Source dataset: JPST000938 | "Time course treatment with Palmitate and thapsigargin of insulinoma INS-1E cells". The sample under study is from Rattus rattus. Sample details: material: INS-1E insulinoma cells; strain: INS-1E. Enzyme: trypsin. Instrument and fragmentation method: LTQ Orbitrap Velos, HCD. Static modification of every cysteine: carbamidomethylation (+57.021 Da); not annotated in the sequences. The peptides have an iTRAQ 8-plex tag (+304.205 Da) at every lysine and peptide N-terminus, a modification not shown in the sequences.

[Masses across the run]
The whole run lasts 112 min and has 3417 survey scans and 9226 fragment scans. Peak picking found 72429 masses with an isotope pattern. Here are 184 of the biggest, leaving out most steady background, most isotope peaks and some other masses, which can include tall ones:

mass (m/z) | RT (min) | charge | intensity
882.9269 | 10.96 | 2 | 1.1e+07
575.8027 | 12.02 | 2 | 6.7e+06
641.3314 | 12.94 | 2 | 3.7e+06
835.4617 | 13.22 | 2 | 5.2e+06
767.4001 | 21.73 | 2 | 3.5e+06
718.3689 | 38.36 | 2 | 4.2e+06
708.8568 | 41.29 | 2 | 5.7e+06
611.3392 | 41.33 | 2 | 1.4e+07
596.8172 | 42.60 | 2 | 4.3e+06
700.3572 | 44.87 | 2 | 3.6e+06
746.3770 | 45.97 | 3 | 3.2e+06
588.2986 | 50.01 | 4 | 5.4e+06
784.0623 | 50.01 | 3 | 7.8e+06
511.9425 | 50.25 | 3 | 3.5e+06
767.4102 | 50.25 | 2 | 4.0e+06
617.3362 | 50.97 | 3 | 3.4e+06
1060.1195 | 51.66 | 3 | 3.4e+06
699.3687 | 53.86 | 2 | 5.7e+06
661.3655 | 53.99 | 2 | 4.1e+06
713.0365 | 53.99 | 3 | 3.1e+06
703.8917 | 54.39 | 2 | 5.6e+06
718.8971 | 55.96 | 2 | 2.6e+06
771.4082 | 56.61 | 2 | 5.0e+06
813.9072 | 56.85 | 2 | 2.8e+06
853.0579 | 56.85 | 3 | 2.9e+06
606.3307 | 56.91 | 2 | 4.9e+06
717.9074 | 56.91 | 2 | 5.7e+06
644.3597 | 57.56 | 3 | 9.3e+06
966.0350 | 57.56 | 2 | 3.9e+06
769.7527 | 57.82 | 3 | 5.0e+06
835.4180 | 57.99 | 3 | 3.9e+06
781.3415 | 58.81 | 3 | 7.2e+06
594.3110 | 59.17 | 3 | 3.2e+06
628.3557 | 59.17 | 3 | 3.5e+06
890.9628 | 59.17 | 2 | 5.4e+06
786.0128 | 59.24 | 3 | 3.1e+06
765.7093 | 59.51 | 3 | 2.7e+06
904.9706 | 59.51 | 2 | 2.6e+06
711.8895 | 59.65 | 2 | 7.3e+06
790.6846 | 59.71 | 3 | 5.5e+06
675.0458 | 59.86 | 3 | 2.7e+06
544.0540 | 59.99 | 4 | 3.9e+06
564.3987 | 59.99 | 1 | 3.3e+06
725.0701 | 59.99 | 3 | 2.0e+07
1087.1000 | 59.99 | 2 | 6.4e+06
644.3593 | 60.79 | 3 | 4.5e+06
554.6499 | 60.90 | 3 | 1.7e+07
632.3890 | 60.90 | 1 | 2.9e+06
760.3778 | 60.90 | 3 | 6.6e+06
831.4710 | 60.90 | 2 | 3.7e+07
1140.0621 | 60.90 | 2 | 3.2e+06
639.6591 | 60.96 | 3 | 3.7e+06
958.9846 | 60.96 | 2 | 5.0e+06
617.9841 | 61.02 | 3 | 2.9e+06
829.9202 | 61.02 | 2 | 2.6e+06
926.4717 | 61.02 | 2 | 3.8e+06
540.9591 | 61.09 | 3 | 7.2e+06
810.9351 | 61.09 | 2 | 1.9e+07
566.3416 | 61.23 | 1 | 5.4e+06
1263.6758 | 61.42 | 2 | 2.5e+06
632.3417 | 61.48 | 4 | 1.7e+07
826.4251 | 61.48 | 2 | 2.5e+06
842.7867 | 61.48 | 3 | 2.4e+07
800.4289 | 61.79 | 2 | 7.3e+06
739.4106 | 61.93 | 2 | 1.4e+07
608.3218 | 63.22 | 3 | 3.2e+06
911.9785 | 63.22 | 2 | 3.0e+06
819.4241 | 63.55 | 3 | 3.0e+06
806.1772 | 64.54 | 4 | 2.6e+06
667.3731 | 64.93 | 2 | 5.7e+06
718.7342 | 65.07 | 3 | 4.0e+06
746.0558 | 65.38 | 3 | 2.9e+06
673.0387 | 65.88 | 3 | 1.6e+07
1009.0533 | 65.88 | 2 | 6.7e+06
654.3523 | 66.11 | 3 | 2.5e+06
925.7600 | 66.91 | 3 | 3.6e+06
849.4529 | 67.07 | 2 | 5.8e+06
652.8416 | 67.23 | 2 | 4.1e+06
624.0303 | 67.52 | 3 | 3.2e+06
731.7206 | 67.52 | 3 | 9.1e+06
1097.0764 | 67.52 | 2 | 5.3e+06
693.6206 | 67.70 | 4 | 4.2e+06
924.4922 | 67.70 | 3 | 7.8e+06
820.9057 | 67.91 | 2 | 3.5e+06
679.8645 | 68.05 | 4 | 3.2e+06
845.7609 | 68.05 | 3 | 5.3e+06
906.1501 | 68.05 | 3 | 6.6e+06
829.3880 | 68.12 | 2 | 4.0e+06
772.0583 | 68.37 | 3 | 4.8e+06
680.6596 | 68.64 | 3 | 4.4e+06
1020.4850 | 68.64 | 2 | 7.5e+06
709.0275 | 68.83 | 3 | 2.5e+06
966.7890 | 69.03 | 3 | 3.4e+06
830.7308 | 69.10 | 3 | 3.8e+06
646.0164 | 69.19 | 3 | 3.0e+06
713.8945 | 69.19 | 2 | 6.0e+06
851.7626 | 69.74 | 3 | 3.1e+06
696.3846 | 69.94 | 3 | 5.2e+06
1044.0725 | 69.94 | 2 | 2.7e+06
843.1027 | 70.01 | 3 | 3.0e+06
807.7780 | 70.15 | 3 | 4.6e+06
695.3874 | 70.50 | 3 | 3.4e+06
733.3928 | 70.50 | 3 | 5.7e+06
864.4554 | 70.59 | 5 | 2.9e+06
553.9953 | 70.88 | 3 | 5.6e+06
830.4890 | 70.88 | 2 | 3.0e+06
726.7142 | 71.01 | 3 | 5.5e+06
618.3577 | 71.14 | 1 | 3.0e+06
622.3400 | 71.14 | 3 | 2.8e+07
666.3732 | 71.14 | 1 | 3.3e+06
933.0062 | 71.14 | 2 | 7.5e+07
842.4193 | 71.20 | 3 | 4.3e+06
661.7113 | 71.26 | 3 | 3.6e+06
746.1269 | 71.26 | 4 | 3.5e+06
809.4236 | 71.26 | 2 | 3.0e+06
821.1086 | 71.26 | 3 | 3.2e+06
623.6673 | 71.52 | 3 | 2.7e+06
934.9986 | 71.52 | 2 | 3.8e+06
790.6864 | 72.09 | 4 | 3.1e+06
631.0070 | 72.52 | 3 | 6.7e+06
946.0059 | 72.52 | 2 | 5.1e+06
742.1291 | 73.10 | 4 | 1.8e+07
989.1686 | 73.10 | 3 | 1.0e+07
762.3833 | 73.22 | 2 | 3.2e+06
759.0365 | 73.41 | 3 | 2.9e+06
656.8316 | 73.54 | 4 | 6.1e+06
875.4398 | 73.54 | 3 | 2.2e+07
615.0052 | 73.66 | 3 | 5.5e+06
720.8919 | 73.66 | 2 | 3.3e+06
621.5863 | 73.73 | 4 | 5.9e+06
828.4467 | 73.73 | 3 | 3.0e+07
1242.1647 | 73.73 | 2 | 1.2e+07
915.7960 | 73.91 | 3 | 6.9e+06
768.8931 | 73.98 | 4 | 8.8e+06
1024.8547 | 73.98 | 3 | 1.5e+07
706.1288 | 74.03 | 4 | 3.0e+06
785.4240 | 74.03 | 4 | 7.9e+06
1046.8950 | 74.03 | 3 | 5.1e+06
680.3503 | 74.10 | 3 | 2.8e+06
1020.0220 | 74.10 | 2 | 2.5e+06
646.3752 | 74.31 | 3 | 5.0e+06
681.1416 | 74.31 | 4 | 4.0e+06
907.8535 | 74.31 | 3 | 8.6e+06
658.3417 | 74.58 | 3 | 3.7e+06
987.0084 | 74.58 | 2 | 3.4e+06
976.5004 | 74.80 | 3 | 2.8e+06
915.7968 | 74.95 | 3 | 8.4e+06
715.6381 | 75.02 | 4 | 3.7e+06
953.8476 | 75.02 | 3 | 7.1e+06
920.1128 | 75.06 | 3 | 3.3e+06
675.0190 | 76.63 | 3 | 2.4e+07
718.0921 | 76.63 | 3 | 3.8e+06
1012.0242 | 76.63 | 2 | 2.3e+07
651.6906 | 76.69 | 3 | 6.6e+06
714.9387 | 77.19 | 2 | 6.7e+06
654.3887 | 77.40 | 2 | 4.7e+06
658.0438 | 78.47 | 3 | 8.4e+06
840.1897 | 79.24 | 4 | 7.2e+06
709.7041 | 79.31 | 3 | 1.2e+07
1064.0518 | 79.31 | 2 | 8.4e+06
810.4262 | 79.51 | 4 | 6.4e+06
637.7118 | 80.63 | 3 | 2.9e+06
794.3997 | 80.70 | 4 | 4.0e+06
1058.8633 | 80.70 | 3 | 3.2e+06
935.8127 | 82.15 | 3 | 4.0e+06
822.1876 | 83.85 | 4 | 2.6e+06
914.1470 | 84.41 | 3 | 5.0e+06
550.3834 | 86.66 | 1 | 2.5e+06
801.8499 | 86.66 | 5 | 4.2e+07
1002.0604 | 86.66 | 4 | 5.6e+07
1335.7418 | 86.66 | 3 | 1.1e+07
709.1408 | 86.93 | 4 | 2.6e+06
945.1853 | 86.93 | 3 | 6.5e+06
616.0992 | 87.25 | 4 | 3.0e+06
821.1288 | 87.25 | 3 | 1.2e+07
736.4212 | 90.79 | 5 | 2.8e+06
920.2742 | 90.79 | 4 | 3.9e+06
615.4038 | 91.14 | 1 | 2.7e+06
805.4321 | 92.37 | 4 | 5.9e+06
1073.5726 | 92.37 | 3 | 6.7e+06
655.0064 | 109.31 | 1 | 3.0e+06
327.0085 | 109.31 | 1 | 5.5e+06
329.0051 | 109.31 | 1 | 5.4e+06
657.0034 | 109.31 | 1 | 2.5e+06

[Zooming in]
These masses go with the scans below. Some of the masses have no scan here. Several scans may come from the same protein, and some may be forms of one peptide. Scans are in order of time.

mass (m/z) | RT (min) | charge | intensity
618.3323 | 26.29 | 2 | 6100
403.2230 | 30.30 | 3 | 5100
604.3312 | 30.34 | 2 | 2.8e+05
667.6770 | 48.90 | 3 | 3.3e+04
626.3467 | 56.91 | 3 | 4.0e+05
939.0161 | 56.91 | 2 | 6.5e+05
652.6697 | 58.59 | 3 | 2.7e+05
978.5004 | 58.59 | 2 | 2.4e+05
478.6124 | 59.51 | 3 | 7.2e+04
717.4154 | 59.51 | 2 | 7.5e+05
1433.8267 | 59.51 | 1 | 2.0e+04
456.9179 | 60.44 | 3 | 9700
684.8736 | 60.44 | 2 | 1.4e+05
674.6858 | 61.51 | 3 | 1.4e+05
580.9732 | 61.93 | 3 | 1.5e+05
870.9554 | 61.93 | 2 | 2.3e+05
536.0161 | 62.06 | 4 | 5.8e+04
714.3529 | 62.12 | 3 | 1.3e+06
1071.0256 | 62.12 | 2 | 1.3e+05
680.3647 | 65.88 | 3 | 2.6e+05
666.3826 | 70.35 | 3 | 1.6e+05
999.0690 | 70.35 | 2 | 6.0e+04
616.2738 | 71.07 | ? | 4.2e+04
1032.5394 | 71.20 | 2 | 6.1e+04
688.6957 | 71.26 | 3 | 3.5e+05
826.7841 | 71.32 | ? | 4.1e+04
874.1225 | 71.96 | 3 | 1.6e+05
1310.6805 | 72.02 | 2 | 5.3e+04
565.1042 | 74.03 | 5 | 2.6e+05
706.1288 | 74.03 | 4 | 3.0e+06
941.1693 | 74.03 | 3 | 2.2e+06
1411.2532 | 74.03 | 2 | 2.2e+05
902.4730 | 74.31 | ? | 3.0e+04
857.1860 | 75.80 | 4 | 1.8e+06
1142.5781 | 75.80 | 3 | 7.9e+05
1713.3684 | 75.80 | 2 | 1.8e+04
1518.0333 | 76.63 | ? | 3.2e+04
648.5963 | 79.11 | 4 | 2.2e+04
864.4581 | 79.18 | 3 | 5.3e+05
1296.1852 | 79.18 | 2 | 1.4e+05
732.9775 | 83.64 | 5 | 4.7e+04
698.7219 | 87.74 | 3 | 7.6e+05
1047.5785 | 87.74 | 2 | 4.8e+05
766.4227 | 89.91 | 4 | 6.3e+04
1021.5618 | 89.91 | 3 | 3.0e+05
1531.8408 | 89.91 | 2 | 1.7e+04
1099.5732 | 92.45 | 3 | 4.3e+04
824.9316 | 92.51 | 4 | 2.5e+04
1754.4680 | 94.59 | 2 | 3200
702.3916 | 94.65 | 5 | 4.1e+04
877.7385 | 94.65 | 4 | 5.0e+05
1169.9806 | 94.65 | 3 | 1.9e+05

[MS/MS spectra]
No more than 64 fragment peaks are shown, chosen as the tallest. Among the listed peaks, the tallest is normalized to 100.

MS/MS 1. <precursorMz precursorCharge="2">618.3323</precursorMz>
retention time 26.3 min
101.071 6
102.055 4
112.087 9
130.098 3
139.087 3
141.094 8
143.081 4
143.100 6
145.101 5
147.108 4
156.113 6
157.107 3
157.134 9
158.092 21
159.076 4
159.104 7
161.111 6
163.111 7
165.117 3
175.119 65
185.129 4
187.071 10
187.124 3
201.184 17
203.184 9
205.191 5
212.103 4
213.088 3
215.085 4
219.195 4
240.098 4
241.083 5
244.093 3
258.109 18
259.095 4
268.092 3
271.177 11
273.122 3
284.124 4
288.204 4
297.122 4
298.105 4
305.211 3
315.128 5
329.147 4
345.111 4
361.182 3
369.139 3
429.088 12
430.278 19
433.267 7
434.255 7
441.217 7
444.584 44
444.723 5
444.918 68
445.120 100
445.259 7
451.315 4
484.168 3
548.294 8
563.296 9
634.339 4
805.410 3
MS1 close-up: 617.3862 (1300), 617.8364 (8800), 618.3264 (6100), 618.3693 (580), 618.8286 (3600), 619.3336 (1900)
Plausible peptides: unassigned

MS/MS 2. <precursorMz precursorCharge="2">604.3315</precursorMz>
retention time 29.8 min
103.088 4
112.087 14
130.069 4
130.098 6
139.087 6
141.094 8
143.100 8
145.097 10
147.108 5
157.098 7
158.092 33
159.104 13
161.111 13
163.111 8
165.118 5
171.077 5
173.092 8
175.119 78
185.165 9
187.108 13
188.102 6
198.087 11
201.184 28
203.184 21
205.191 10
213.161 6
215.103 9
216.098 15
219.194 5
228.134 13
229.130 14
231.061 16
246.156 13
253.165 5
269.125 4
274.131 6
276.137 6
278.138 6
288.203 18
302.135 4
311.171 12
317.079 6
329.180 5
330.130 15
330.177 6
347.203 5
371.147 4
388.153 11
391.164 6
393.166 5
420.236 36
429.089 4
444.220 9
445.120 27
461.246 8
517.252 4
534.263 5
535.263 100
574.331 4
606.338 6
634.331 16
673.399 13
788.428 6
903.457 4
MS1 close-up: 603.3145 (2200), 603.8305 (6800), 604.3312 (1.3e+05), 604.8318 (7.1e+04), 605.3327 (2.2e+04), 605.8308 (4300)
Plausible peptides: {"DDVLNTAR": "almost certain"}
Fragment ions: imm. R-NH3 112.087, internal-TA-CO 145.097, y1-NH3 158.092, internal-TA 173.092, y1 175.119, internal-VL-CO 185.165, internal-DV-CO 187.108, internal-NT-CO 188.102, internal-NT-H2O 198.087, internal-VL 213.161, internal-DV 215.103, internal-NT 216.098, internal-LN 228.134, y2-NH3 229.130, y2 246.156, internal-LNT-H2O 311.171, internal-LNT 329.180, y3-NH3 330.177, y3 347.203, b1 420.236, y4-NH3 444.220, y4 461.246, b2-H2O 517.252, b2 535.263, y5 574.331, a3 606.338, b3 634.331, y6 673.399, y7 788.428

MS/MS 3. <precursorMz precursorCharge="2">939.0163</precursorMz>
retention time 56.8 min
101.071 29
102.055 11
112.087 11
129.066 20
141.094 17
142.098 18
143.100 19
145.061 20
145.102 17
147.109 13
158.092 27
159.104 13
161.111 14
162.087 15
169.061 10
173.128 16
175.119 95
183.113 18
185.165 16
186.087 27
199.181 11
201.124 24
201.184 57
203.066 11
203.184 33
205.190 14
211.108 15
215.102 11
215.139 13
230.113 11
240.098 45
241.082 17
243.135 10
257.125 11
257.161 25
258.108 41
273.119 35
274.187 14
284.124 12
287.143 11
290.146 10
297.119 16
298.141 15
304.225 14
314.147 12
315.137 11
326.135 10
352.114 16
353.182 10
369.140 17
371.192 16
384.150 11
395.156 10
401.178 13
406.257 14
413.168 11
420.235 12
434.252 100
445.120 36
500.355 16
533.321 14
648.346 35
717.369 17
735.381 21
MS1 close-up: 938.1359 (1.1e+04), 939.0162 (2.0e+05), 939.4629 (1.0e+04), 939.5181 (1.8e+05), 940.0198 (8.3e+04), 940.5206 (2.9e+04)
Plausible peptides: {"EVDSISGQQEIIVR": "almost certain"}
Fragment ions: imm. Q 101.071, imm. E 102.055, imm. R-NH3 112.087, y1-NH3 158.092, y1 175.119, y2-NH3 257.161, internal-SGQ 273.119, y2 274.187, internal-GQQ 314.147, internal-QEI-H2O 353.182, internal-QEI 371.192, internal-SGQQ 401.178, a1 406.257, b1 434.252, y4 500.355, b2 533.321, b3 648.346, b4-H2O 717.369, b4 735.381

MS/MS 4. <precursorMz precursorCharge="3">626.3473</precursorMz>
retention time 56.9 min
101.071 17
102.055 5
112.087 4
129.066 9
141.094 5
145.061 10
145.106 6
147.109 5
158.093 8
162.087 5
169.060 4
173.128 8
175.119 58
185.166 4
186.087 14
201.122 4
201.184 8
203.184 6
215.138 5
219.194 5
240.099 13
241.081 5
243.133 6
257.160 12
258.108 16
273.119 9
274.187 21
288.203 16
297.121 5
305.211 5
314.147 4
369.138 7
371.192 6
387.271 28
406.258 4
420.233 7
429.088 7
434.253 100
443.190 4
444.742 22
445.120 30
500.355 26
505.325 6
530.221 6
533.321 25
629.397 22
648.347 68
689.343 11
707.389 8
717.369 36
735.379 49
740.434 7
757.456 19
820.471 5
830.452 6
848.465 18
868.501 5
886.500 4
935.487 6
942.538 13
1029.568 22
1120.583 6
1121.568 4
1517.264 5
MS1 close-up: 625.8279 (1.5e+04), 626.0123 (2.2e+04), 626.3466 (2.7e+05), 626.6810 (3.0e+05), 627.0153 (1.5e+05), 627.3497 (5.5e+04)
Same neutral mass as scan 3, in a different charge state and at about the same time. Shared peaks include that scan's b1, b2, b3, b4, y1, y2 and y4.
Plausible peptides: {"EVDSISGQQEIIVR": "almost certain"}
Fragment ions: imm. Q 101.071, imm. E 102.055, imm. R-NH3 112.087, internal-SG 145.061, y1-NH3 158.093, internal-SI-CO 173.128, y1 175.119, internal-GQ 186.087, internal-SI 201.122, internal-EI-CO 215.138, internal-QE-H2O 240.099, internal-EI 243.133, y2-NH3 257.160, internal-QE 258.108, internal-SGQ 273.119, y2 274.187, whole tag 305.211, internal-GQQ 314.147, internal-QEI 371.192, y3 387.271, a1 406.258, b1 434.253, internal-GQQE 443.190, y4 500.355, a2 505.325, b2 533.321, y5 629.397, b3 648.347, a4 707.389, b4-H2O 717.369, b4 735.379, y6-NH3 740.434, y6 757.456, a5 820.471, b5-H2O 830.452, b5 848.465, b6 935.487, y8 942.538, y9 1029.568, b8 1120.583, b8+i 1121.568

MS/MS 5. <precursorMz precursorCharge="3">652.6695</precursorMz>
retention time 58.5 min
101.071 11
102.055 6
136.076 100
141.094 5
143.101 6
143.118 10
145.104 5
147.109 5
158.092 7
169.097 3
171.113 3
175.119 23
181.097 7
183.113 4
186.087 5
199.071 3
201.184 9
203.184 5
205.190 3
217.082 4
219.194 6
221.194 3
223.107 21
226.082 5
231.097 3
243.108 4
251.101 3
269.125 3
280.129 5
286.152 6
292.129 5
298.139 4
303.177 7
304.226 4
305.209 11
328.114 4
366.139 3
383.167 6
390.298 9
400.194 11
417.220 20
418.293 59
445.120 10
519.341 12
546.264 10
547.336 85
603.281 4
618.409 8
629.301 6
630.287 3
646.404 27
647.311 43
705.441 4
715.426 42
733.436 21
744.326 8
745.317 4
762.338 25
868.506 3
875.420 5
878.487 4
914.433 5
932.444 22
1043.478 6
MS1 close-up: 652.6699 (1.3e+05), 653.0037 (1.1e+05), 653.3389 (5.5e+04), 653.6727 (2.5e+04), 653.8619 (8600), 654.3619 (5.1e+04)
Plausible peptides: {"LEVSYQGLDTENQR": "almost certain"}
Fragment ions: imm. Q 101.071, imm. E 102.055, imm. Y 136.076, internal-GL-CO 143.118, y1-NH3 158.092, internal-GL 171.113, y1 175.119, internal-QG 186.087, internal-DT-H2O 199.071, internal-DT 217.082, internal-SY-CO 223.107, internal-TE 231.097, internal-NQ 243.108, internal-SY 251.101, y2-NH3 286.152, internal-YQ 292.129, y2 303.177, whole tag 305.209, a1 390.298, y3-NH3 400.194, y3 417.220, b1 418.293, a2 519.341, y4 546.264, b2 547.336, y10-H2O^2 603.281, a3 618.409, y5-H2O 629.301, y5-NH3 630.287, b3 646.404, y5 647.311, a4 705.441, b4-H2O 715.426, b4 733.436, y6-H2O 744.326, y6-NH3 745.317, y6 762.338, y7 875.420, b5-H2O 878.487, y8-H2O 914.433, y8 932.444, y9-NH3 1043.478

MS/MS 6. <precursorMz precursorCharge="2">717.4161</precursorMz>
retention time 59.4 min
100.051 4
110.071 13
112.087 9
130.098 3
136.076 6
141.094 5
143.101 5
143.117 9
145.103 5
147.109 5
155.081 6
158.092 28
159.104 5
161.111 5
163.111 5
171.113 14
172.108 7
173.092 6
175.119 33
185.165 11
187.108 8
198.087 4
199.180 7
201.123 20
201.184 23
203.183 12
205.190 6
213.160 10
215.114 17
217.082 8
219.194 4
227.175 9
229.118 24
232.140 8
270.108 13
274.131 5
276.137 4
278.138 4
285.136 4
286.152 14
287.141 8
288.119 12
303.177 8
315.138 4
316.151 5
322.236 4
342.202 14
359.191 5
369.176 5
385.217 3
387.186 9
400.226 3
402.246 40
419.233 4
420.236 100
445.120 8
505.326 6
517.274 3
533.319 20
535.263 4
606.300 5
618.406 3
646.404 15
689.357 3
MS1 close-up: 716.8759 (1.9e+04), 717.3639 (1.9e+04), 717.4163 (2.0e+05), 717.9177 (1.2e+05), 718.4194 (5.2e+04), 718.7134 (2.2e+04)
Plausible peptides: {"DILVATDVAGR": "almost certain"}
Fragment ions: imm. R-NH3 112.087, internal-VA-CO 143.117, internal-AT-H2O 155.081, y1-NH3 158.092, internal-VA 171.113, internal-AT 173.092, y1 175.119, internal-LV-CO 185.165, internal-IL-CO 199.180, internal-LV 213.160, y2-NH3 215.114, internal-TD 217.082, internal-IL 227.175, y2 232.140, internal-ATD-H2O 270.108, y3-NH3 286.152, internal-ATD 288.119, y3 303.177, internal-TDV 316.151, y4-NH3 385.217, internal-VATD 387.186, y4 402.246, b1 420.236, a2 505.326, y5 517.274, b2 533.319, a3 618.406, b3 646.404, y7 689.357

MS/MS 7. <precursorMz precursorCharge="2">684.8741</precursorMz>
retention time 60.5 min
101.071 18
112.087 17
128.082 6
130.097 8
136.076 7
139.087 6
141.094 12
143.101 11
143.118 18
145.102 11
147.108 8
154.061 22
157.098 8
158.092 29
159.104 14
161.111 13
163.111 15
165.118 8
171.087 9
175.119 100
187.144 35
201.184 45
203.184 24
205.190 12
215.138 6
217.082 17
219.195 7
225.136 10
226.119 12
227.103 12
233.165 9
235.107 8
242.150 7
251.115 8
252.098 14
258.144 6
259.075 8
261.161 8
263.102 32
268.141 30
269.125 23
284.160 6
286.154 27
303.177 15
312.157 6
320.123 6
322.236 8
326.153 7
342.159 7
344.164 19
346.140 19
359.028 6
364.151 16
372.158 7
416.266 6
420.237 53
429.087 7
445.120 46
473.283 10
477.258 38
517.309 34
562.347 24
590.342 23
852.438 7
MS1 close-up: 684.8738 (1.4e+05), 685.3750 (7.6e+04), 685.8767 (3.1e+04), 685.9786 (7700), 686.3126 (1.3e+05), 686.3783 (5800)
Plausible peptides: {"DGLFDTIQR": "almost certain"}
Fragment ions: imm. Q 101.071, imm. R-NH3 112.087, y1-NH3 158.092, y1 175.119, y2-NH3 286.154, y2 303.177, internal-FDT-H2O 346.140, internal-FDT 364.151, y3 416.266, b1 420.237, b2 477.258, y4 517.309, a3 562.347, b3 590.342, b5 852.438

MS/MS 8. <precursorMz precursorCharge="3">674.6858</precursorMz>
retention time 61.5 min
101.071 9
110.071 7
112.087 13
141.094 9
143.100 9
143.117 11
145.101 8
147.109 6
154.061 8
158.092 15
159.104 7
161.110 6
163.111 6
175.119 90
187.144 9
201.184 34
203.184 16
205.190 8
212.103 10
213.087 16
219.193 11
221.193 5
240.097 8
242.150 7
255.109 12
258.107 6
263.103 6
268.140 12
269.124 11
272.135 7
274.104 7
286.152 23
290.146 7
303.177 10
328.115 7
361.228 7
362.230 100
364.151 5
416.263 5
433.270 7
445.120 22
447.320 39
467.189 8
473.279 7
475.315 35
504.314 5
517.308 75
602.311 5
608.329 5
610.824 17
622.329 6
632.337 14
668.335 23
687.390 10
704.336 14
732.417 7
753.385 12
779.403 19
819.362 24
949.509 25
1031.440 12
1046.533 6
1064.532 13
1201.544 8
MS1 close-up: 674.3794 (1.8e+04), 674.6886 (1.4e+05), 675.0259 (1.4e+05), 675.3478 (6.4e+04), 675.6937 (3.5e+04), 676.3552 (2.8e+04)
Compared with scan 7, this peptide measures about 653.30 Da heavier. Recurring here: that scan's y1, y2, y3 and y4.
Plausible peptides: {"GIPDDRDGLFDTIQR": "almost certain"}
Fragment ions: imm. Q 101.071, imm. R-NH3 112.087, y1-NH3 158.092, y1 175.119, internal-PD 213.087, internal-IQ 242.150, internal-FD 263.103, internal-DR 272.135, y2-NH3 286.152, y2 303.177, internal-PDD 328.115, b1 362.230, internal-FDT 364.151, y3 416.263, a2 447.320, b2 475.315, y4 517.308, y10-NH3^2 602.311, y10^2 610.824, b9^2 622.329, y5 632.337, y11^2 668.335, b4 687.390, b11^2 753.385, y6 779.403, y8 949.509, y9-H2O 1046.533, y9 1064.532

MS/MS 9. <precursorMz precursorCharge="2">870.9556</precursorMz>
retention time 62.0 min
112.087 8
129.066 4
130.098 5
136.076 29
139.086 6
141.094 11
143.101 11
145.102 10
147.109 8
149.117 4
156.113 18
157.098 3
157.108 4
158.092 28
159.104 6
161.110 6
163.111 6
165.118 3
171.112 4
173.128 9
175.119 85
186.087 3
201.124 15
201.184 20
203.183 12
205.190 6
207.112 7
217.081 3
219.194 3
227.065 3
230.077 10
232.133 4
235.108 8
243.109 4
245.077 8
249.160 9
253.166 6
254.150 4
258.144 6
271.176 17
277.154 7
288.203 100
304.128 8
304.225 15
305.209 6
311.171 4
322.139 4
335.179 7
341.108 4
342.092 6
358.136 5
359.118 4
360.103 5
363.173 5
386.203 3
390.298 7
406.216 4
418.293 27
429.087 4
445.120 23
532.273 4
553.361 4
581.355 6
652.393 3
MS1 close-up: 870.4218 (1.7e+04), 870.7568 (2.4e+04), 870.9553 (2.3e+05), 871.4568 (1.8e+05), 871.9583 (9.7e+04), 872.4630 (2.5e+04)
Plausible peptides: {"LYASLGANDEDIR": "almost certain"}
Fragment ions: imm. R-NH3 112.087, internal-GA 129.066, imm. Y 136.076, y1-H2O 157.108, y1-NH3 158.092, internal-LG 171.112, internal-SL-CO 173.128, y1 175.119, internal-AN 186.087, internal-SL 201.124, internal-YA-CO 207.112, internal-DE-CO 217.081, internal-DE-H2O 227.065, internal-ND 230.077, internal-YA 235.108, internal-GAN 243.109, internal-DE 245.077, internal-SLG 258.144, y2-NH3 271.176, y2 288.203, internal-YAS-H2O 304.128, whole tag 305.209, internal-YAS 322.139, internal-NDE-H2O 341.108, internal-DED-H2O 342.092, internal-GAND 358.136, internal-NDE 359.118, internal-DED 360.103, y3-NH3 386.203, a1 390.298, b1 418.293, y4 532.273, a2 553.361, b2 581.355, b3 652.393

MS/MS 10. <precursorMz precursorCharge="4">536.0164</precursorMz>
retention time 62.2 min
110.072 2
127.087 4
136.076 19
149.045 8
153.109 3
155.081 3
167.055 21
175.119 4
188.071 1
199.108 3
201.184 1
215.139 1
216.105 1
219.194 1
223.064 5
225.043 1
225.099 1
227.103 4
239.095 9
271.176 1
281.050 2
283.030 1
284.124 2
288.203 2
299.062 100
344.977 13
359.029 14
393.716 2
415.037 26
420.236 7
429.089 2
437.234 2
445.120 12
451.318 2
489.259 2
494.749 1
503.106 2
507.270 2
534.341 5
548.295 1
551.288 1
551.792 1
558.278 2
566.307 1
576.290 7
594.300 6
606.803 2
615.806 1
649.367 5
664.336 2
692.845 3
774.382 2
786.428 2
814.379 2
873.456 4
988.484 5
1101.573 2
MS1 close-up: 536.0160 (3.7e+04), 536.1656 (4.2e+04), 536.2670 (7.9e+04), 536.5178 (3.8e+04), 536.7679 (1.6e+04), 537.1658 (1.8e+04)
Plausible peptides: {"DSSYGPEIDSHDFVLR": "almost certain"}
Fragment ions: imm. H 110.072, imm. Y 136.076, y1 175.119, y2-NH3 271.176, internal-GPE 284.124, y2 288.203, y6^2 393.716, b1 420.236, y7^2 437.234, b2-H2O 489.259, y8^2 494.749, b2 507.270, y4 534.341, y9^2 551.288, y9^2+i 551.792, a3 566.307, b3-H2O 576.290, b3 594.300, y10-H2O^2 606.803, y10^2 615.806, y5 649.367, y11^2 664.336, y12^2 692.845, y13^2 774.382, y6 786.428, b5 814.379, y7 873.456, y8 988.484, y9 1101.573

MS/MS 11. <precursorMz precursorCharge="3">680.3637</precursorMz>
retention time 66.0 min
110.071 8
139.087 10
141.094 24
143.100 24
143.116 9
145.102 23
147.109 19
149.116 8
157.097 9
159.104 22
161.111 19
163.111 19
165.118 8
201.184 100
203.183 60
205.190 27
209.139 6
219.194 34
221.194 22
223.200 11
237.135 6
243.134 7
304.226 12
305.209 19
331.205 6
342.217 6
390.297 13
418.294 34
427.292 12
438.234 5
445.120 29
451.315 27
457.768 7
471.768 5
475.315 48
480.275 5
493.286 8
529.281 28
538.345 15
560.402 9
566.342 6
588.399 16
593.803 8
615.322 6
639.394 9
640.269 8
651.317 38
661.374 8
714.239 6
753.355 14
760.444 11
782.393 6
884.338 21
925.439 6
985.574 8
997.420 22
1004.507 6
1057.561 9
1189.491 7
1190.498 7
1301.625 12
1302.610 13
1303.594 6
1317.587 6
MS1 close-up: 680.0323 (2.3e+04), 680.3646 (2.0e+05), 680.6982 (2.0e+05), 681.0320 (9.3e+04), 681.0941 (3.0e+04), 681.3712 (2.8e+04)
Plausible peptides: unknown

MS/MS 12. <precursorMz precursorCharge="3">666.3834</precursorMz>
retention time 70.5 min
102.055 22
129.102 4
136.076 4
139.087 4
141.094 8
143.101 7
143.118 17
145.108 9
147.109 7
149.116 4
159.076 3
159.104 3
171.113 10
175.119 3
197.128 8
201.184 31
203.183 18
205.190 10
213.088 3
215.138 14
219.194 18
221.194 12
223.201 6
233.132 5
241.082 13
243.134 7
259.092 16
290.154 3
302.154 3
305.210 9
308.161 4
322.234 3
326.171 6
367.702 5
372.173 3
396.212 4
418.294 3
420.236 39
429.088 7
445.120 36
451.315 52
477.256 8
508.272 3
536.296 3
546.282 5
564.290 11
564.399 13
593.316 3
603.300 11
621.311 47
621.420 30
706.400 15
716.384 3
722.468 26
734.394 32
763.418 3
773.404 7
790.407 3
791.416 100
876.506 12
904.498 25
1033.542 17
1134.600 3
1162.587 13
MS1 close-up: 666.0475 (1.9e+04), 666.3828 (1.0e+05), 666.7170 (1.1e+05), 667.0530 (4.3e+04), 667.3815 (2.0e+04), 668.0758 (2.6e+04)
Plausible peptides: {"DGSGLGLEEITGLK": "almost certain"}
Fragment ions: imm. E 102.055, internal-GL-CO 143.118, internal-TG 159.076, internal-GL 171.113, internal-IT-H2O 197.128, internal-IT 215.138, internal-EE-H2O 241.082, internal-LE 243.134, internal-EE 259.092, whole tag 305.210, internal-LEE 372.173, b1 420.236, y1 451.315, b2 477.256, a3 536.296, b3-H2O 546.282, b3 564.290, y2 564.399, a4 593.316, b4-H2O 603.300, b4 621.311, y3 621.420, a5 706.400, b5-H2O 716.384, y4 722.468, b5 734.394, a6 763.418, b6-H2O 773.404, b6 791.416, a7 876.506, b7 904.498, b8 1033.542, a9 1134.600, b9 1162.587

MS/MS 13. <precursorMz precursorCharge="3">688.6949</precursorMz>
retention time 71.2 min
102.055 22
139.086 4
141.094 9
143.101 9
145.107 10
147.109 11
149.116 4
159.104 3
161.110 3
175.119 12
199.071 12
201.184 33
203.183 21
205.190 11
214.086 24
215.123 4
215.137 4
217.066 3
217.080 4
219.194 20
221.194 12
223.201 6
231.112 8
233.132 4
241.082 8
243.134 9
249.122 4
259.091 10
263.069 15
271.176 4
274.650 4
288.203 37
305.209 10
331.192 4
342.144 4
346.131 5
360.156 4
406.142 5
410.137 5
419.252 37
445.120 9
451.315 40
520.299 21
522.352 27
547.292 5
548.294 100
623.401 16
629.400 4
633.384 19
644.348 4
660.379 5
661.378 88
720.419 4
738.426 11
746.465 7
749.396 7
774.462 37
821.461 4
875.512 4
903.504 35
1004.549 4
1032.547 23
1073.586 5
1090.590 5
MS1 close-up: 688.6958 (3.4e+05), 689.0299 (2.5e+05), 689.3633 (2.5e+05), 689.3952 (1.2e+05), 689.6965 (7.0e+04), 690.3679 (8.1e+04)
Plausible peptides: {"NELLEEFM[+15.9949]DTAK": "almost certain"}
Fragment ions: imm. E 102.055, internal-DT-H2O 199.071, internal-EL-CO 215.137, internal-DT 217.080, internal-EE-H2O 241.082, internal-EL 243.134, internal-EE 259.091, internal-M[+15.9949]D 263.069, whole tag 305.209, internal-FM[+15.9949]D 410.137, b1 419.252, y1 451.315, a2 520.299, y2 522.352, b2 548.294, y3 623.401, a3 633.384, b3-NH3 644.348, b3 661.378, y4-H2O 720.419, y4 738.426, a4 746.465, b4 774.462, y5-CH4SO 821.461, a5 875.512, b5 903.504, a6 1004.549, b6 1032.547

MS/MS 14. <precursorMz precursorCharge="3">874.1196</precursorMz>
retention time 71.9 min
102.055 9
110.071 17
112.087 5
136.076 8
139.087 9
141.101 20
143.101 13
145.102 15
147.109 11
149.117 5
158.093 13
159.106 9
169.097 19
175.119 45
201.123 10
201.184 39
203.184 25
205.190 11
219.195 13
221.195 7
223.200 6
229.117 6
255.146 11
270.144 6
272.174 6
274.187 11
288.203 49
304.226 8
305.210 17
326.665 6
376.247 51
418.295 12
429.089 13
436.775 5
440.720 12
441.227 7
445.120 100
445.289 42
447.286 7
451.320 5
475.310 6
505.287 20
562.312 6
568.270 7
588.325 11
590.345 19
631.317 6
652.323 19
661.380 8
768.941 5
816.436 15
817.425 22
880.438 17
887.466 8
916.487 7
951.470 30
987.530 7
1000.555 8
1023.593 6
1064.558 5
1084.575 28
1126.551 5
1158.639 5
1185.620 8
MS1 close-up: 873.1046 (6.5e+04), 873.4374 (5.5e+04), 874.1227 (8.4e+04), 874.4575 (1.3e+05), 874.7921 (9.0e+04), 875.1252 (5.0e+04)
Plausible peptides: {"AEM[+15.9949]IDALANSVTPAVSVNNEVR": "almost certain"}
Fragment ions: imm. E 102.055, imm. R-NH3 112.087, y1-NH3 158.093, y1 175.119, internal-TPA 270.144, y2 274.187, whole tag 305.210, b1 376.247, b2 505.287, b3-CH4SO 588.325, y5 631.317, b3 652.323, b5-CH4SO 816.436, y7 817.425, b5 880.438, b6-CH4SO 887.466, y8 916.487, b6 951.470, y9 987.530, b7-CH4SO 1000.555, b7 1064.558, y10 1084.575, y11 1185.620

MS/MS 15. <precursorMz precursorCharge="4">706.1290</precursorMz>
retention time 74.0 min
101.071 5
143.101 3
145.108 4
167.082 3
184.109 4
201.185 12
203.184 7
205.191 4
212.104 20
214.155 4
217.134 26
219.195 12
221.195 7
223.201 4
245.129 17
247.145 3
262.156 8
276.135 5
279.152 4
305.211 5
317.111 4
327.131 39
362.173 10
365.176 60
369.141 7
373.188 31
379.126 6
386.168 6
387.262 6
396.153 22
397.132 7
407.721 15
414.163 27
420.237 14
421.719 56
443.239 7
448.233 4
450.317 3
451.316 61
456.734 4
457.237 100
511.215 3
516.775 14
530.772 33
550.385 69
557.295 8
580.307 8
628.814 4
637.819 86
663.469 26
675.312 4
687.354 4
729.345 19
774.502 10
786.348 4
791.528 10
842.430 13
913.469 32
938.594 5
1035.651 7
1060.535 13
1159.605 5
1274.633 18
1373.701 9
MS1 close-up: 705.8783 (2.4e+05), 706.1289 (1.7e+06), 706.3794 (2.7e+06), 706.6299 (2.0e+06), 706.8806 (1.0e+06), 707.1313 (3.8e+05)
Plausible peptides: {"DHGDLAFVDVPNDSPFQIVK": "almost certain"}
Fragment ions: imm. Q 101.071, internal-PN-CO 184.109, internal-PN 212.104, internal-PF-CO 217.134, internal-PF 245.129, internal-FV 247.145, internal-FQ 276.135, b2^2 279.152, whole tag 305.211, internal-NDS 317.111, internal-PND 327.131, internal-FVD 362.173, b4^2 365.176, internal-PFQ 373.188, internal-PNDS 414.163, b1 420.237, b5^2 421.719, b6-H2O^2 448.233, y1 451.316, b6^2 457.237, internal-PNDSP 511.215, b7^2 530.772, y2 550.385, b2 557.295, b8^2 580.307, b9-H2O^2 628.814, b9^2 637.819, y3 663.469, b10^2 687.354, b4 729.345, y4-NH3 774.502, y4 791.528, b5 842.430, b6 913.469, y5 938.594, y6 1035.651, b7 1060.535, b8 1159.605, b9 1274.633, b10 1373.701

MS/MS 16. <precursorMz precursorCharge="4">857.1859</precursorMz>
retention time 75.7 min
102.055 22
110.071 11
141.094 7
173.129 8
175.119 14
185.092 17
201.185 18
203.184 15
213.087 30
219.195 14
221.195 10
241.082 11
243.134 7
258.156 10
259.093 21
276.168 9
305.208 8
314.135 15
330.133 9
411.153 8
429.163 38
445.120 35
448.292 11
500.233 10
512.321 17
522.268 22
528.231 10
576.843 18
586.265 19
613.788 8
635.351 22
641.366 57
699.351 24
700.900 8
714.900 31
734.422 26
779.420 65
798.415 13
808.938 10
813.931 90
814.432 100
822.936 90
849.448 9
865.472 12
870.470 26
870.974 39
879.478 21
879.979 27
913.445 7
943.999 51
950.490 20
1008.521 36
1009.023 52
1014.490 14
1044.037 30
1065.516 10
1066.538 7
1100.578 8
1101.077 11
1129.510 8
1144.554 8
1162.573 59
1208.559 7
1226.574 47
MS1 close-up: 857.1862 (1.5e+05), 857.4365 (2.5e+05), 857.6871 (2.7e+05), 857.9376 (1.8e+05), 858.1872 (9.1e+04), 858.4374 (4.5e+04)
Plausible peptides: {"GTKQEEFESIEEALPDTDVLYM[+15.9949]TR": "almost certain"}
Fragment ions: imm. E 102.055, y1 175.119, internal-PD-CO 185.092, internal-PD 213.087, internal-EE-H2O 241.082, internal-IE 243.134, y2-H2O 258.156, internal-EE 259.093, y2 276.168, whole tag 305.208, internal-PDT 314.135, internal-EEA 330.133, internal-PDTD 429.163, b3^2 448.292, b4^2 512.321, y4-CH4SO 522.268, internal-PDTDV 528.231, b5^2 576.843, y4 586.265, y10^2 613.788, y5-CH4SO 635.351, b6^2 641.366, y5 699.351, b7^2 714.900, y6-CH4SO 734.422, b8^2 779.420, y6 798.415, b9-H2O^2 813.931, b9-NH3^2 814.432, b9^2 822.936, y7-CH4SO 849.448, b10-H2O^2 870.470, b10-NH3^2 870.974, b10^2 879.478, b10^2+i 879.979, y7 913.445, b11^2 943.999, y8-CH4SO 950.490, b12^2 1008.521, b12^2+i 1009.023, y8 1014.490, b13^2 1044.037, y9-CH4SO 1065.516, b14^2 1100.578, b14^2+i 1101.077, y9 1129.510, y10-CH4SO 1162.573, y10-H2O 1208.559, y10 1226.574

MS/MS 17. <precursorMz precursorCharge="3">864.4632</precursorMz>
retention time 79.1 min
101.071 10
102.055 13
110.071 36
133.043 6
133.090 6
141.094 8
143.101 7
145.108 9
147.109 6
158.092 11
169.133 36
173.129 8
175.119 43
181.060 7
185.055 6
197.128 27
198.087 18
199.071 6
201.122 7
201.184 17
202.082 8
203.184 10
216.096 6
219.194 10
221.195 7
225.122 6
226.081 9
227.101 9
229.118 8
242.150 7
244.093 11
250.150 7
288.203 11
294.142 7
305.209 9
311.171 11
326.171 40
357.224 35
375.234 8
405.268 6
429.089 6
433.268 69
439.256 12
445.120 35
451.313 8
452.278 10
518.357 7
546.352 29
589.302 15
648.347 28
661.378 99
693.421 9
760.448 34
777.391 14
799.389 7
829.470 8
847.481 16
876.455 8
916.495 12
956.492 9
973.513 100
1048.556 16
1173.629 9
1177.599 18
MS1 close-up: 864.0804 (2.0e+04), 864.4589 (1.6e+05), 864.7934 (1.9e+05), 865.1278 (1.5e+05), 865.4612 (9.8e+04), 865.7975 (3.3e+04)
Plausible peptides: {"QLDVSSNELQSLPVELCSLR": "highly likely"}
Fragment ions: imm. Q 101.071, imm. E 102.055, imm. C(cam) 133.043, y1-NH3 158.092, internal-PV-CO 169.133, internal-SL-CO 173.129, y1 175.119, internal-PV 197.128, internal-QS-H2O 198.087, internal-SL 201.122, internal-SN 202.082, internal-QS 216.096, internal-NE-H2O 226.081, internal-LD 229.118, internal-LQ 242.150, internal-NE 244.093, y2 288.203, whole tag 305.209, internal-PVE 326.171, y3-H2O 357.224, y3 375.234, b1 433.268, internal-LPVE 439.256, a2 518.357, b2 546.352, y5 648.347, b3 661.378, b4 760.448, y6 777.391, b5-H2O 829.470, b5 847.481, y7 876.455, y8-NH3 956.492, y8 973.513, b7 1048.556, y10 1173.629, b8 1177.599

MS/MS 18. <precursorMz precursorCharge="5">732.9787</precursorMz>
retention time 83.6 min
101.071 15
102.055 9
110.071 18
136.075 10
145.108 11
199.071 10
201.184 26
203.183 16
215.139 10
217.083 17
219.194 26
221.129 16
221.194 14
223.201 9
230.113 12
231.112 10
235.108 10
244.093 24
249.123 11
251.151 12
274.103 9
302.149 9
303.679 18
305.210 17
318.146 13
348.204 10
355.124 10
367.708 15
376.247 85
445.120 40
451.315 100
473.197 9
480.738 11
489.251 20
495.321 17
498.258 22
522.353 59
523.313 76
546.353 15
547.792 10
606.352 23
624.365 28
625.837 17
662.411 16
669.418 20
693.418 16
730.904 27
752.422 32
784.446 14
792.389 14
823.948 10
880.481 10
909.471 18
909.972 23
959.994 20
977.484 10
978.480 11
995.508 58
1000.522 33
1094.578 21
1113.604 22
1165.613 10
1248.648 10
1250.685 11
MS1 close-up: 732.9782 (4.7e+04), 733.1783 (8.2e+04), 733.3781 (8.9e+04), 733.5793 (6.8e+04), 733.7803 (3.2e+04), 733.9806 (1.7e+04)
Plausible peptides: {"AFTQQDVATFSELTGDANPLHLSEDFAK": "almost certain"}
Fragment ions: imm. Q 101.071, imm. E 102.055, imm. H 110.071, internal-SE-H2O 199.071, internal-LT 215.139, internal-SE 217.083, internal-FT-CO 221.129, internal-TQ 230.113, internal-FT-H2O 231.112, internal-FS 235.108, internal-QD 244.093, internal-FT 249.123, internal-LH 251.151, internal-TGD 274.103, whole tag 305.210, internal-PLH 348.204, b1 376.247, y1 451.315, internal-TQQD 473.197, a2 495.321, y2 522.353, b2 523.313, b3-H2O 606.352, b3 624.365, y8^2 625.837, y3 669.418, y10^2 730.904, b4 752.422, y4 784.446, b5 880.481, y14^2 909.471, y14^2+i 909.972, y15^2 959.994, b6-H2O 977.484, b6-NH3 978.480, b6 995.508, y6 1000.522, b7 1094.578, y7 1113.604, b8 1165.613

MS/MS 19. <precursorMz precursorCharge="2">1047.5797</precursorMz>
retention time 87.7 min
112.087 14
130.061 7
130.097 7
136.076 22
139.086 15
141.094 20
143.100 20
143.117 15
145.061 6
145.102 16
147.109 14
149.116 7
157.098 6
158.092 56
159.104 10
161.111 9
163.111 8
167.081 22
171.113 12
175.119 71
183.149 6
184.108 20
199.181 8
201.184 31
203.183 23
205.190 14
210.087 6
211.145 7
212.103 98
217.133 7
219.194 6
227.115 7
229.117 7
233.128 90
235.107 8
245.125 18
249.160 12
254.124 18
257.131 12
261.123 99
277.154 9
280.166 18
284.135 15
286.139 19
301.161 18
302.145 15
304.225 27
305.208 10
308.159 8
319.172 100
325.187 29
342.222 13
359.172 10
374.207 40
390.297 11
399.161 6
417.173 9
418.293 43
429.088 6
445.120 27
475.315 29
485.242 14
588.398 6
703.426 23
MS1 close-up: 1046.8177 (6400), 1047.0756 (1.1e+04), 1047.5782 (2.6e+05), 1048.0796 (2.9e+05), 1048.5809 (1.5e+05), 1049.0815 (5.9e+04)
Plausible peptides: {"LGLDFPNLPYLIDGSR": "highly likely"}
Fragment ions: imm. R-NH3 112.087, imm. Y 136.076, y1-NH3 158.092, y1 175.119, y2-NH3 245.125, internal-GLD 286.139, y3-H2O 301.161, y3-NH3 302.145, whole tag 305.208, y3 319.172, internal-PNL 325.187, internal-FPN 359.172, internal-LPY 374.207, a1 390.297, y4-NH3 417.173, b1 418.293, b2 475.315, b3 588.398, b4 703.426

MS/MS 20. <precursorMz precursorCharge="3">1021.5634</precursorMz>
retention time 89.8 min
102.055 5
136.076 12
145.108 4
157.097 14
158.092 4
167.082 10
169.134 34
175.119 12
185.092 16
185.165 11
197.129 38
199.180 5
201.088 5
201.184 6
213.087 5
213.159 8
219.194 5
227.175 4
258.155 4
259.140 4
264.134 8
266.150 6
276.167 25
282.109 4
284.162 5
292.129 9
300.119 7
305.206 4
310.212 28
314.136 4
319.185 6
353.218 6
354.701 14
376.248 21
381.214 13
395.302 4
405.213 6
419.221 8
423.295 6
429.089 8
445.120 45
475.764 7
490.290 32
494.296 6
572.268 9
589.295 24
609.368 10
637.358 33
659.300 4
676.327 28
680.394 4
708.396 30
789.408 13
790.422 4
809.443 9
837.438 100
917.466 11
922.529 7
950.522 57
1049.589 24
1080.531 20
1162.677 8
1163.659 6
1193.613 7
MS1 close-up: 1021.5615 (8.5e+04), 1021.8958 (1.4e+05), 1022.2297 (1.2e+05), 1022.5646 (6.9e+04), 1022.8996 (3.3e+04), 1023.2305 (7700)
Plausible peptides: {"ANFAELVLVDPSPVLIYQISPSETR": "almost certain"}
Fragment ions: imm. E 102.055, imm. Y 136.076, internal-PS-CO 157.097, y1-NH3 158.092, internal-PS-H2O 167.082, internal-PV-CO 169.134, y1 175.119, internal-PS 185.092, internal-LV-CO 185.165, internal-PV 197.129, internal-LI-CO 199.180, internal-AE 201.088, internal-DP 213.087, internal-LV 213.159, internal-LI 227.175, y2-H2O 258.155, y2-NH3 259.140, internal-YQ-CO 264.134, internal-SPV-H2O 266.150, y2 276.167, internal-DPS-H2O 282.109, internal-SPV 284.162, internal-YQ 292.129, internal-DPS 300.119, internal-PVL 310.212, internal-PSE 314.136, b1 376.248, internal-PSPV 381.214, y3 405.213, internal-PVLI 423.295, b2 490.290, internal-PSPVL 494.296, y5-NH3 572.268, y5 589.295, a3 609.368, b3 637.358, y6-NH3 659.300, y6 676.327, a4 680.394, b4 708.396, y7 789.408, y7+i 790.422, a5 809.443, b5 837.438, y8 917.466, a6 922.529, b6 950.522, b7 1049.589, y9 1080.531, b8 1162.677, y10 1193.613

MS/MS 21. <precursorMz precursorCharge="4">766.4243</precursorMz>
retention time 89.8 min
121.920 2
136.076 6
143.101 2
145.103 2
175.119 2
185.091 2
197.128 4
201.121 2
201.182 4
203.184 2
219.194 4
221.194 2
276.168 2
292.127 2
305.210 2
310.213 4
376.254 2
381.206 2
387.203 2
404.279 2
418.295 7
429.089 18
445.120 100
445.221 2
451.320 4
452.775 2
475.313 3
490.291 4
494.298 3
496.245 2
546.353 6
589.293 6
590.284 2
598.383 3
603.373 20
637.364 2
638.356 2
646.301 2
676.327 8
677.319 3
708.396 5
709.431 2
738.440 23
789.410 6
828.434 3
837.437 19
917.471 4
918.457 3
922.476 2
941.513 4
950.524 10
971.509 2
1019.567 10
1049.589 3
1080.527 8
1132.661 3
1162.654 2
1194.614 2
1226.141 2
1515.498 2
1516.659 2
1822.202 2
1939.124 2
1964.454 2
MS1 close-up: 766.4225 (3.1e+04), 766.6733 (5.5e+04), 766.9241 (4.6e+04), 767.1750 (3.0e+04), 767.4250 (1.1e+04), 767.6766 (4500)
Same neutral mass as scan 20, in a different charge state and at about the same time. Recurring here: that scan's b8, y1, y2, y5, y6, y7, y8 and y9.
Plausible peptides: {"ANFAELVLVDPSPVLIYQISPSETR": "almost certain"}
Fragment ions: imm. Y 136.076, y1 175.119, y2 276.168, whole tag 305.210, internal-PVL 310.213, b1 376.254, y3-H2O 387.203, b2 490.291, internal-PSPVL 494.298, y5 589.293, b3 637.364, y6 676.327, y6+i 677.319, b4 708.396, y7 789.410, b5 837.437, y8 917.471, b6 950.524, b7 1049.589, y9 1080.527, b8 1162.654

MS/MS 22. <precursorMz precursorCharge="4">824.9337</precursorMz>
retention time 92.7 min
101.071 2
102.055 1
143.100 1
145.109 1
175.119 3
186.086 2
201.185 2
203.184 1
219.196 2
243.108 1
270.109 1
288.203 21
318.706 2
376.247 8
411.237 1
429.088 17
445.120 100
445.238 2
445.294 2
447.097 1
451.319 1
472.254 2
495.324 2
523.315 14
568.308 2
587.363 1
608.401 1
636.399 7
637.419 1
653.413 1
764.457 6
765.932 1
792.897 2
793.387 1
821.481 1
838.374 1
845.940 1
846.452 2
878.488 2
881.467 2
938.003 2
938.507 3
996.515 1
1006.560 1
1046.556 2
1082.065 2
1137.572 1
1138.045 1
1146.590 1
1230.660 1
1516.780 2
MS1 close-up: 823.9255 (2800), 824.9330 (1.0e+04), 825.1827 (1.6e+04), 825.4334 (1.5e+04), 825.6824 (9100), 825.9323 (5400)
Plausible peptides: {"AFLQGGQEATDIALLLRDLETSCSDIR": "almost certain"}
Fragment ions: imm. Q 101.071, imm. E 102.055, y1 175.119, internal-QGG 243.108, y2 288.203, b1 376.247, y4-H2O 472.254, a2 495.324, b2 523.315, a3 608.401, b3 636.399, b4 764.457, b5 821.481, y7 838.374, y14^2 845.940, y14^2+i 846.452, b6 878.488, y15^2 881.467, y16^2 938.003, y16^2+i 938.507, b7 1006.560, y20-NH3^2 1137.572

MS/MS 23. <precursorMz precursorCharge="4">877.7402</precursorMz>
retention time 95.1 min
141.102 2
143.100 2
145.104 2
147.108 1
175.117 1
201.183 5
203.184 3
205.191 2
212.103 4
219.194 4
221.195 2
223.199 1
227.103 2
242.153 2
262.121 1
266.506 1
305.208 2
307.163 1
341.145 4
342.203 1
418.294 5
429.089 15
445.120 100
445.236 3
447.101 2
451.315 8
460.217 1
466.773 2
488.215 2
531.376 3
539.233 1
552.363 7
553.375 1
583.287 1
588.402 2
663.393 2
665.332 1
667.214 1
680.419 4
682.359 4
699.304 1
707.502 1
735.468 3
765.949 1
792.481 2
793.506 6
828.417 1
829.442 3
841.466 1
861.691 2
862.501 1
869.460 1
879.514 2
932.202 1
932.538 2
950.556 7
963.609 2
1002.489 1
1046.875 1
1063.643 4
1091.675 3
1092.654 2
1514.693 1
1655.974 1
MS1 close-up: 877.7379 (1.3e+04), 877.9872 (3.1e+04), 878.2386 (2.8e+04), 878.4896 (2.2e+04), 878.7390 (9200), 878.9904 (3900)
Plausible peptides: {"LLGFGSALLDNVDPNPENFVGAGIIQTK": "almost certain"}
Fragment ions: internal-AGI 242.153, internal-GFG 262.121, whole tag 305.208, internal-NPE 341.145, internal-LLD 342.203, b1 418.294, y1 451.315, internal-PENF 488.215, b2 531.376, y2 552.363, y2+i 553.375, b3 588.402, y3-NH3 663.393, y3 680.419, internal-PNPENF 699.304, b4 735.468, b5 792.481, y4 793.506, b6 879.514, b7-H2O 932.538, b7 950.556, y6 963.609, b8 1063.643, y8 1091.675

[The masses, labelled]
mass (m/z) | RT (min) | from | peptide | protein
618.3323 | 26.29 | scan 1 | unknown | -
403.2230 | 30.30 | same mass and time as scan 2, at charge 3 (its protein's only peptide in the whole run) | DDVLNTAR | Tmlhe (rests on one peptide)
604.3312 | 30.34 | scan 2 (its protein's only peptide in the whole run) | DDVLNTAR | Tmlhe (rests on one peptide)
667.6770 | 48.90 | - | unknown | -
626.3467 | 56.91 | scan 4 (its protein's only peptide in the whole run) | EVDSISGQQEIIVR | Golga4 (rests on one peptide)
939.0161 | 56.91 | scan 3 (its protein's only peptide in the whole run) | EVDSISGQQEIIVR | Golga4 (rests on one peptide)
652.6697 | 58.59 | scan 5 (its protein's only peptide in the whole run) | LEVSYQGLDTENQR | Ccdc88a (rests on one peptide)
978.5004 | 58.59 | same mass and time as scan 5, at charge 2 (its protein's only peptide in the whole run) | LEVSYQGLDTENQR | Ccdc88a (rests on one peptide)
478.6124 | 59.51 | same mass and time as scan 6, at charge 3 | DILVATDVAGR | Ddx23
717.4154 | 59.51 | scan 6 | DILVATDVAGR | Ddx23
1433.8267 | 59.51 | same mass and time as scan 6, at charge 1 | DILVATDVAGR | Ddx23
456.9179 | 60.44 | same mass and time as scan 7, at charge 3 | DGLFDTIQR | Usp9x
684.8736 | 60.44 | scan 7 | DGLFDTIQR | Usp9x
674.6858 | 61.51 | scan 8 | GIPDDRDGLFDTIQR | Usp9x
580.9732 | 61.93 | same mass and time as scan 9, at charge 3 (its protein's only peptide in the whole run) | LYASLGANDEDIR | Armc8 (rests on one peptide)
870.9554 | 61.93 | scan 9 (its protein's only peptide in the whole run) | LYASLGANDEDIR | Armc8 (rests on one peptide)
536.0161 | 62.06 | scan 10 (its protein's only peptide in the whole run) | DSSYGPEIDSHDFVLR | St3gal1 (rests on one peptide)
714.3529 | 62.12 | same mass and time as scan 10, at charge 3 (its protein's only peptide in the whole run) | DSSYGPEIDSHDFVLR | St3gal1 (rests on one peptide)
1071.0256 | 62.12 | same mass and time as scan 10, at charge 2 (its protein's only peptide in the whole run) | DSSYGPEIDSHDFVLR | St3gal1 (rests on one peptide)
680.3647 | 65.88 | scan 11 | unknown | -
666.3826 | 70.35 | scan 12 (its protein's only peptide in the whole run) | DGSGLGLEEITGLK | Afg2a (rests on one peptide)
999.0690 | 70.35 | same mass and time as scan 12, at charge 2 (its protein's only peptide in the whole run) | DGSGLGLEEITGLK | Afg2a (rests on one peptide)
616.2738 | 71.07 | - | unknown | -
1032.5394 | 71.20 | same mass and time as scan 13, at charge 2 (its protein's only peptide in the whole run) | NELLEEFM[+15.9949]DTAK | Ptcd3 (rests on one peptide)
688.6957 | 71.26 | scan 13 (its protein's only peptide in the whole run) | NELLEEFM[+15.9949]DTAK | Ptcd3 (rests on one peptide)
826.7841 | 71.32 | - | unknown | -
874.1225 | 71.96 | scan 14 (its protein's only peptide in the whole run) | AEM[+15.9949]IDALANSVTPAVSVNNEVR | Taf2 (rests on one peptide)
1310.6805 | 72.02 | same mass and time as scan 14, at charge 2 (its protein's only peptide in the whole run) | AEM[+15.9949]IDALANSVTPAVSVNNEVR | Taf2 (rests on one peptide)
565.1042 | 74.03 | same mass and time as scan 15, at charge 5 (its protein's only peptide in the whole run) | DHGDLAFVDVPNDSPFQIVK | Arg1 (rests on one peptide)
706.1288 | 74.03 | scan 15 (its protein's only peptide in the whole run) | DHGDLAFVDVPNDSPFQIVK | Arg1 (rests on one peptide)
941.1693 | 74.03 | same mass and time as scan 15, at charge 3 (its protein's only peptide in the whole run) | DHGDLAFVDVPNDSPFQIVK | Arg1 (rests on one peptide)
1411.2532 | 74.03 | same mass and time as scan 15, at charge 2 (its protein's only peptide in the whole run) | DHGDLAFVDVPNDSPFQIVK | Arg1 (rests on one peptide)
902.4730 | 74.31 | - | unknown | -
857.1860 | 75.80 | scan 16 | GTKQEEFESIEEALPDTDVLYM[+15.9949]TR | Cad
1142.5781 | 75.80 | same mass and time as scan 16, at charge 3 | GTKQEEFESIEEALPDTDVLYM[+15.9949]TR | Cad
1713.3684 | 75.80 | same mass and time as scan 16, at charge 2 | GTKQEEFESIEEALPDTDVLYM[+15.9949]TR | Cad
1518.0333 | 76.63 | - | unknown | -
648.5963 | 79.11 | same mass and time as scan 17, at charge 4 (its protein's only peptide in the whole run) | QLDVSSNELQSLPVELCSLR | Sap25 (rests on one peptide)
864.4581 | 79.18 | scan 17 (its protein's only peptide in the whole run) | QLDVSSNELQSLPVELCSLR | Sap25 (rests on one peptide)
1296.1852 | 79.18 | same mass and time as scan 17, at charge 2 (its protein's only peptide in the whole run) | QLDVSSNELQSLPVELCSLR | Sap25 (rests on one peptide)
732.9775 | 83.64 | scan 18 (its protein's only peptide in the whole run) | AFTQQDVATFSELTGDANPLHLSEDFAK | Rpp14 (rests on one peptide)
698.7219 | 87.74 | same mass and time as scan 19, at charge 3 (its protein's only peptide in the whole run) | LGLDFPNLPYLIDGSR | Gstm1 (rests on one peptide)
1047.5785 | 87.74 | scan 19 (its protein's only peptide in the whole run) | LGLDFPNLPYLIDGSR | Gstm1 (rests on one peptide)
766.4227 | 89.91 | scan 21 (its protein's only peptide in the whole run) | ANFAELVLVDPSPVLIYQISPSETR | Sqle (rests on one peptide)
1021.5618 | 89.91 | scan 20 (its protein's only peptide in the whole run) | ANFAELVLVDPSPVLIYQISPSETR | Sqle (rests on one peptide)
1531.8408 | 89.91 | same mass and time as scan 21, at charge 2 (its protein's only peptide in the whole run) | ANFAELVLVDPSPVLIYQISPSETR | Sqle (rests on one peptide)
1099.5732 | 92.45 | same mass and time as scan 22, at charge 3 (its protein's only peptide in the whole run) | AFLQGGQEATDIALLLRDLETSCSDIR | Dctn1 (rests on one peptide)
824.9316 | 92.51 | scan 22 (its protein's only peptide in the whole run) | AFLQGGQEATDIALLLRDLETSCSDIR | Dctn1 (rests on one peptide)
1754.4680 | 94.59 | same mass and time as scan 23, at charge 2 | LLGFGSALLDNVDPNPENFVGAGIIQTK | Ap2a1
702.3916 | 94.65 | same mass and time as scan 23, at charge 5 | LLGFGSALLDNVDPNPENFVGAGIIQTK | Ap2a1
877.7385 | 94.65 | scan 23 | LLGFGSALLDNVDPNPENFVGAGIIQTK | Ap2a1
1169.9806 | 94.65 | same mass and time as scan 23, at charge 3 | LLGFGSALLDNVDPNPENFVGAGIIQTK | Ap2a1

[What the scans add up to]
- Scans 7 and 8: 2 peptides of ubiquitinyl hydrolase 1 (Usp9x, A0A0G2K2C7, Rattus norvegicus). These scans cover residues 2366-2380 of its 2559 residues.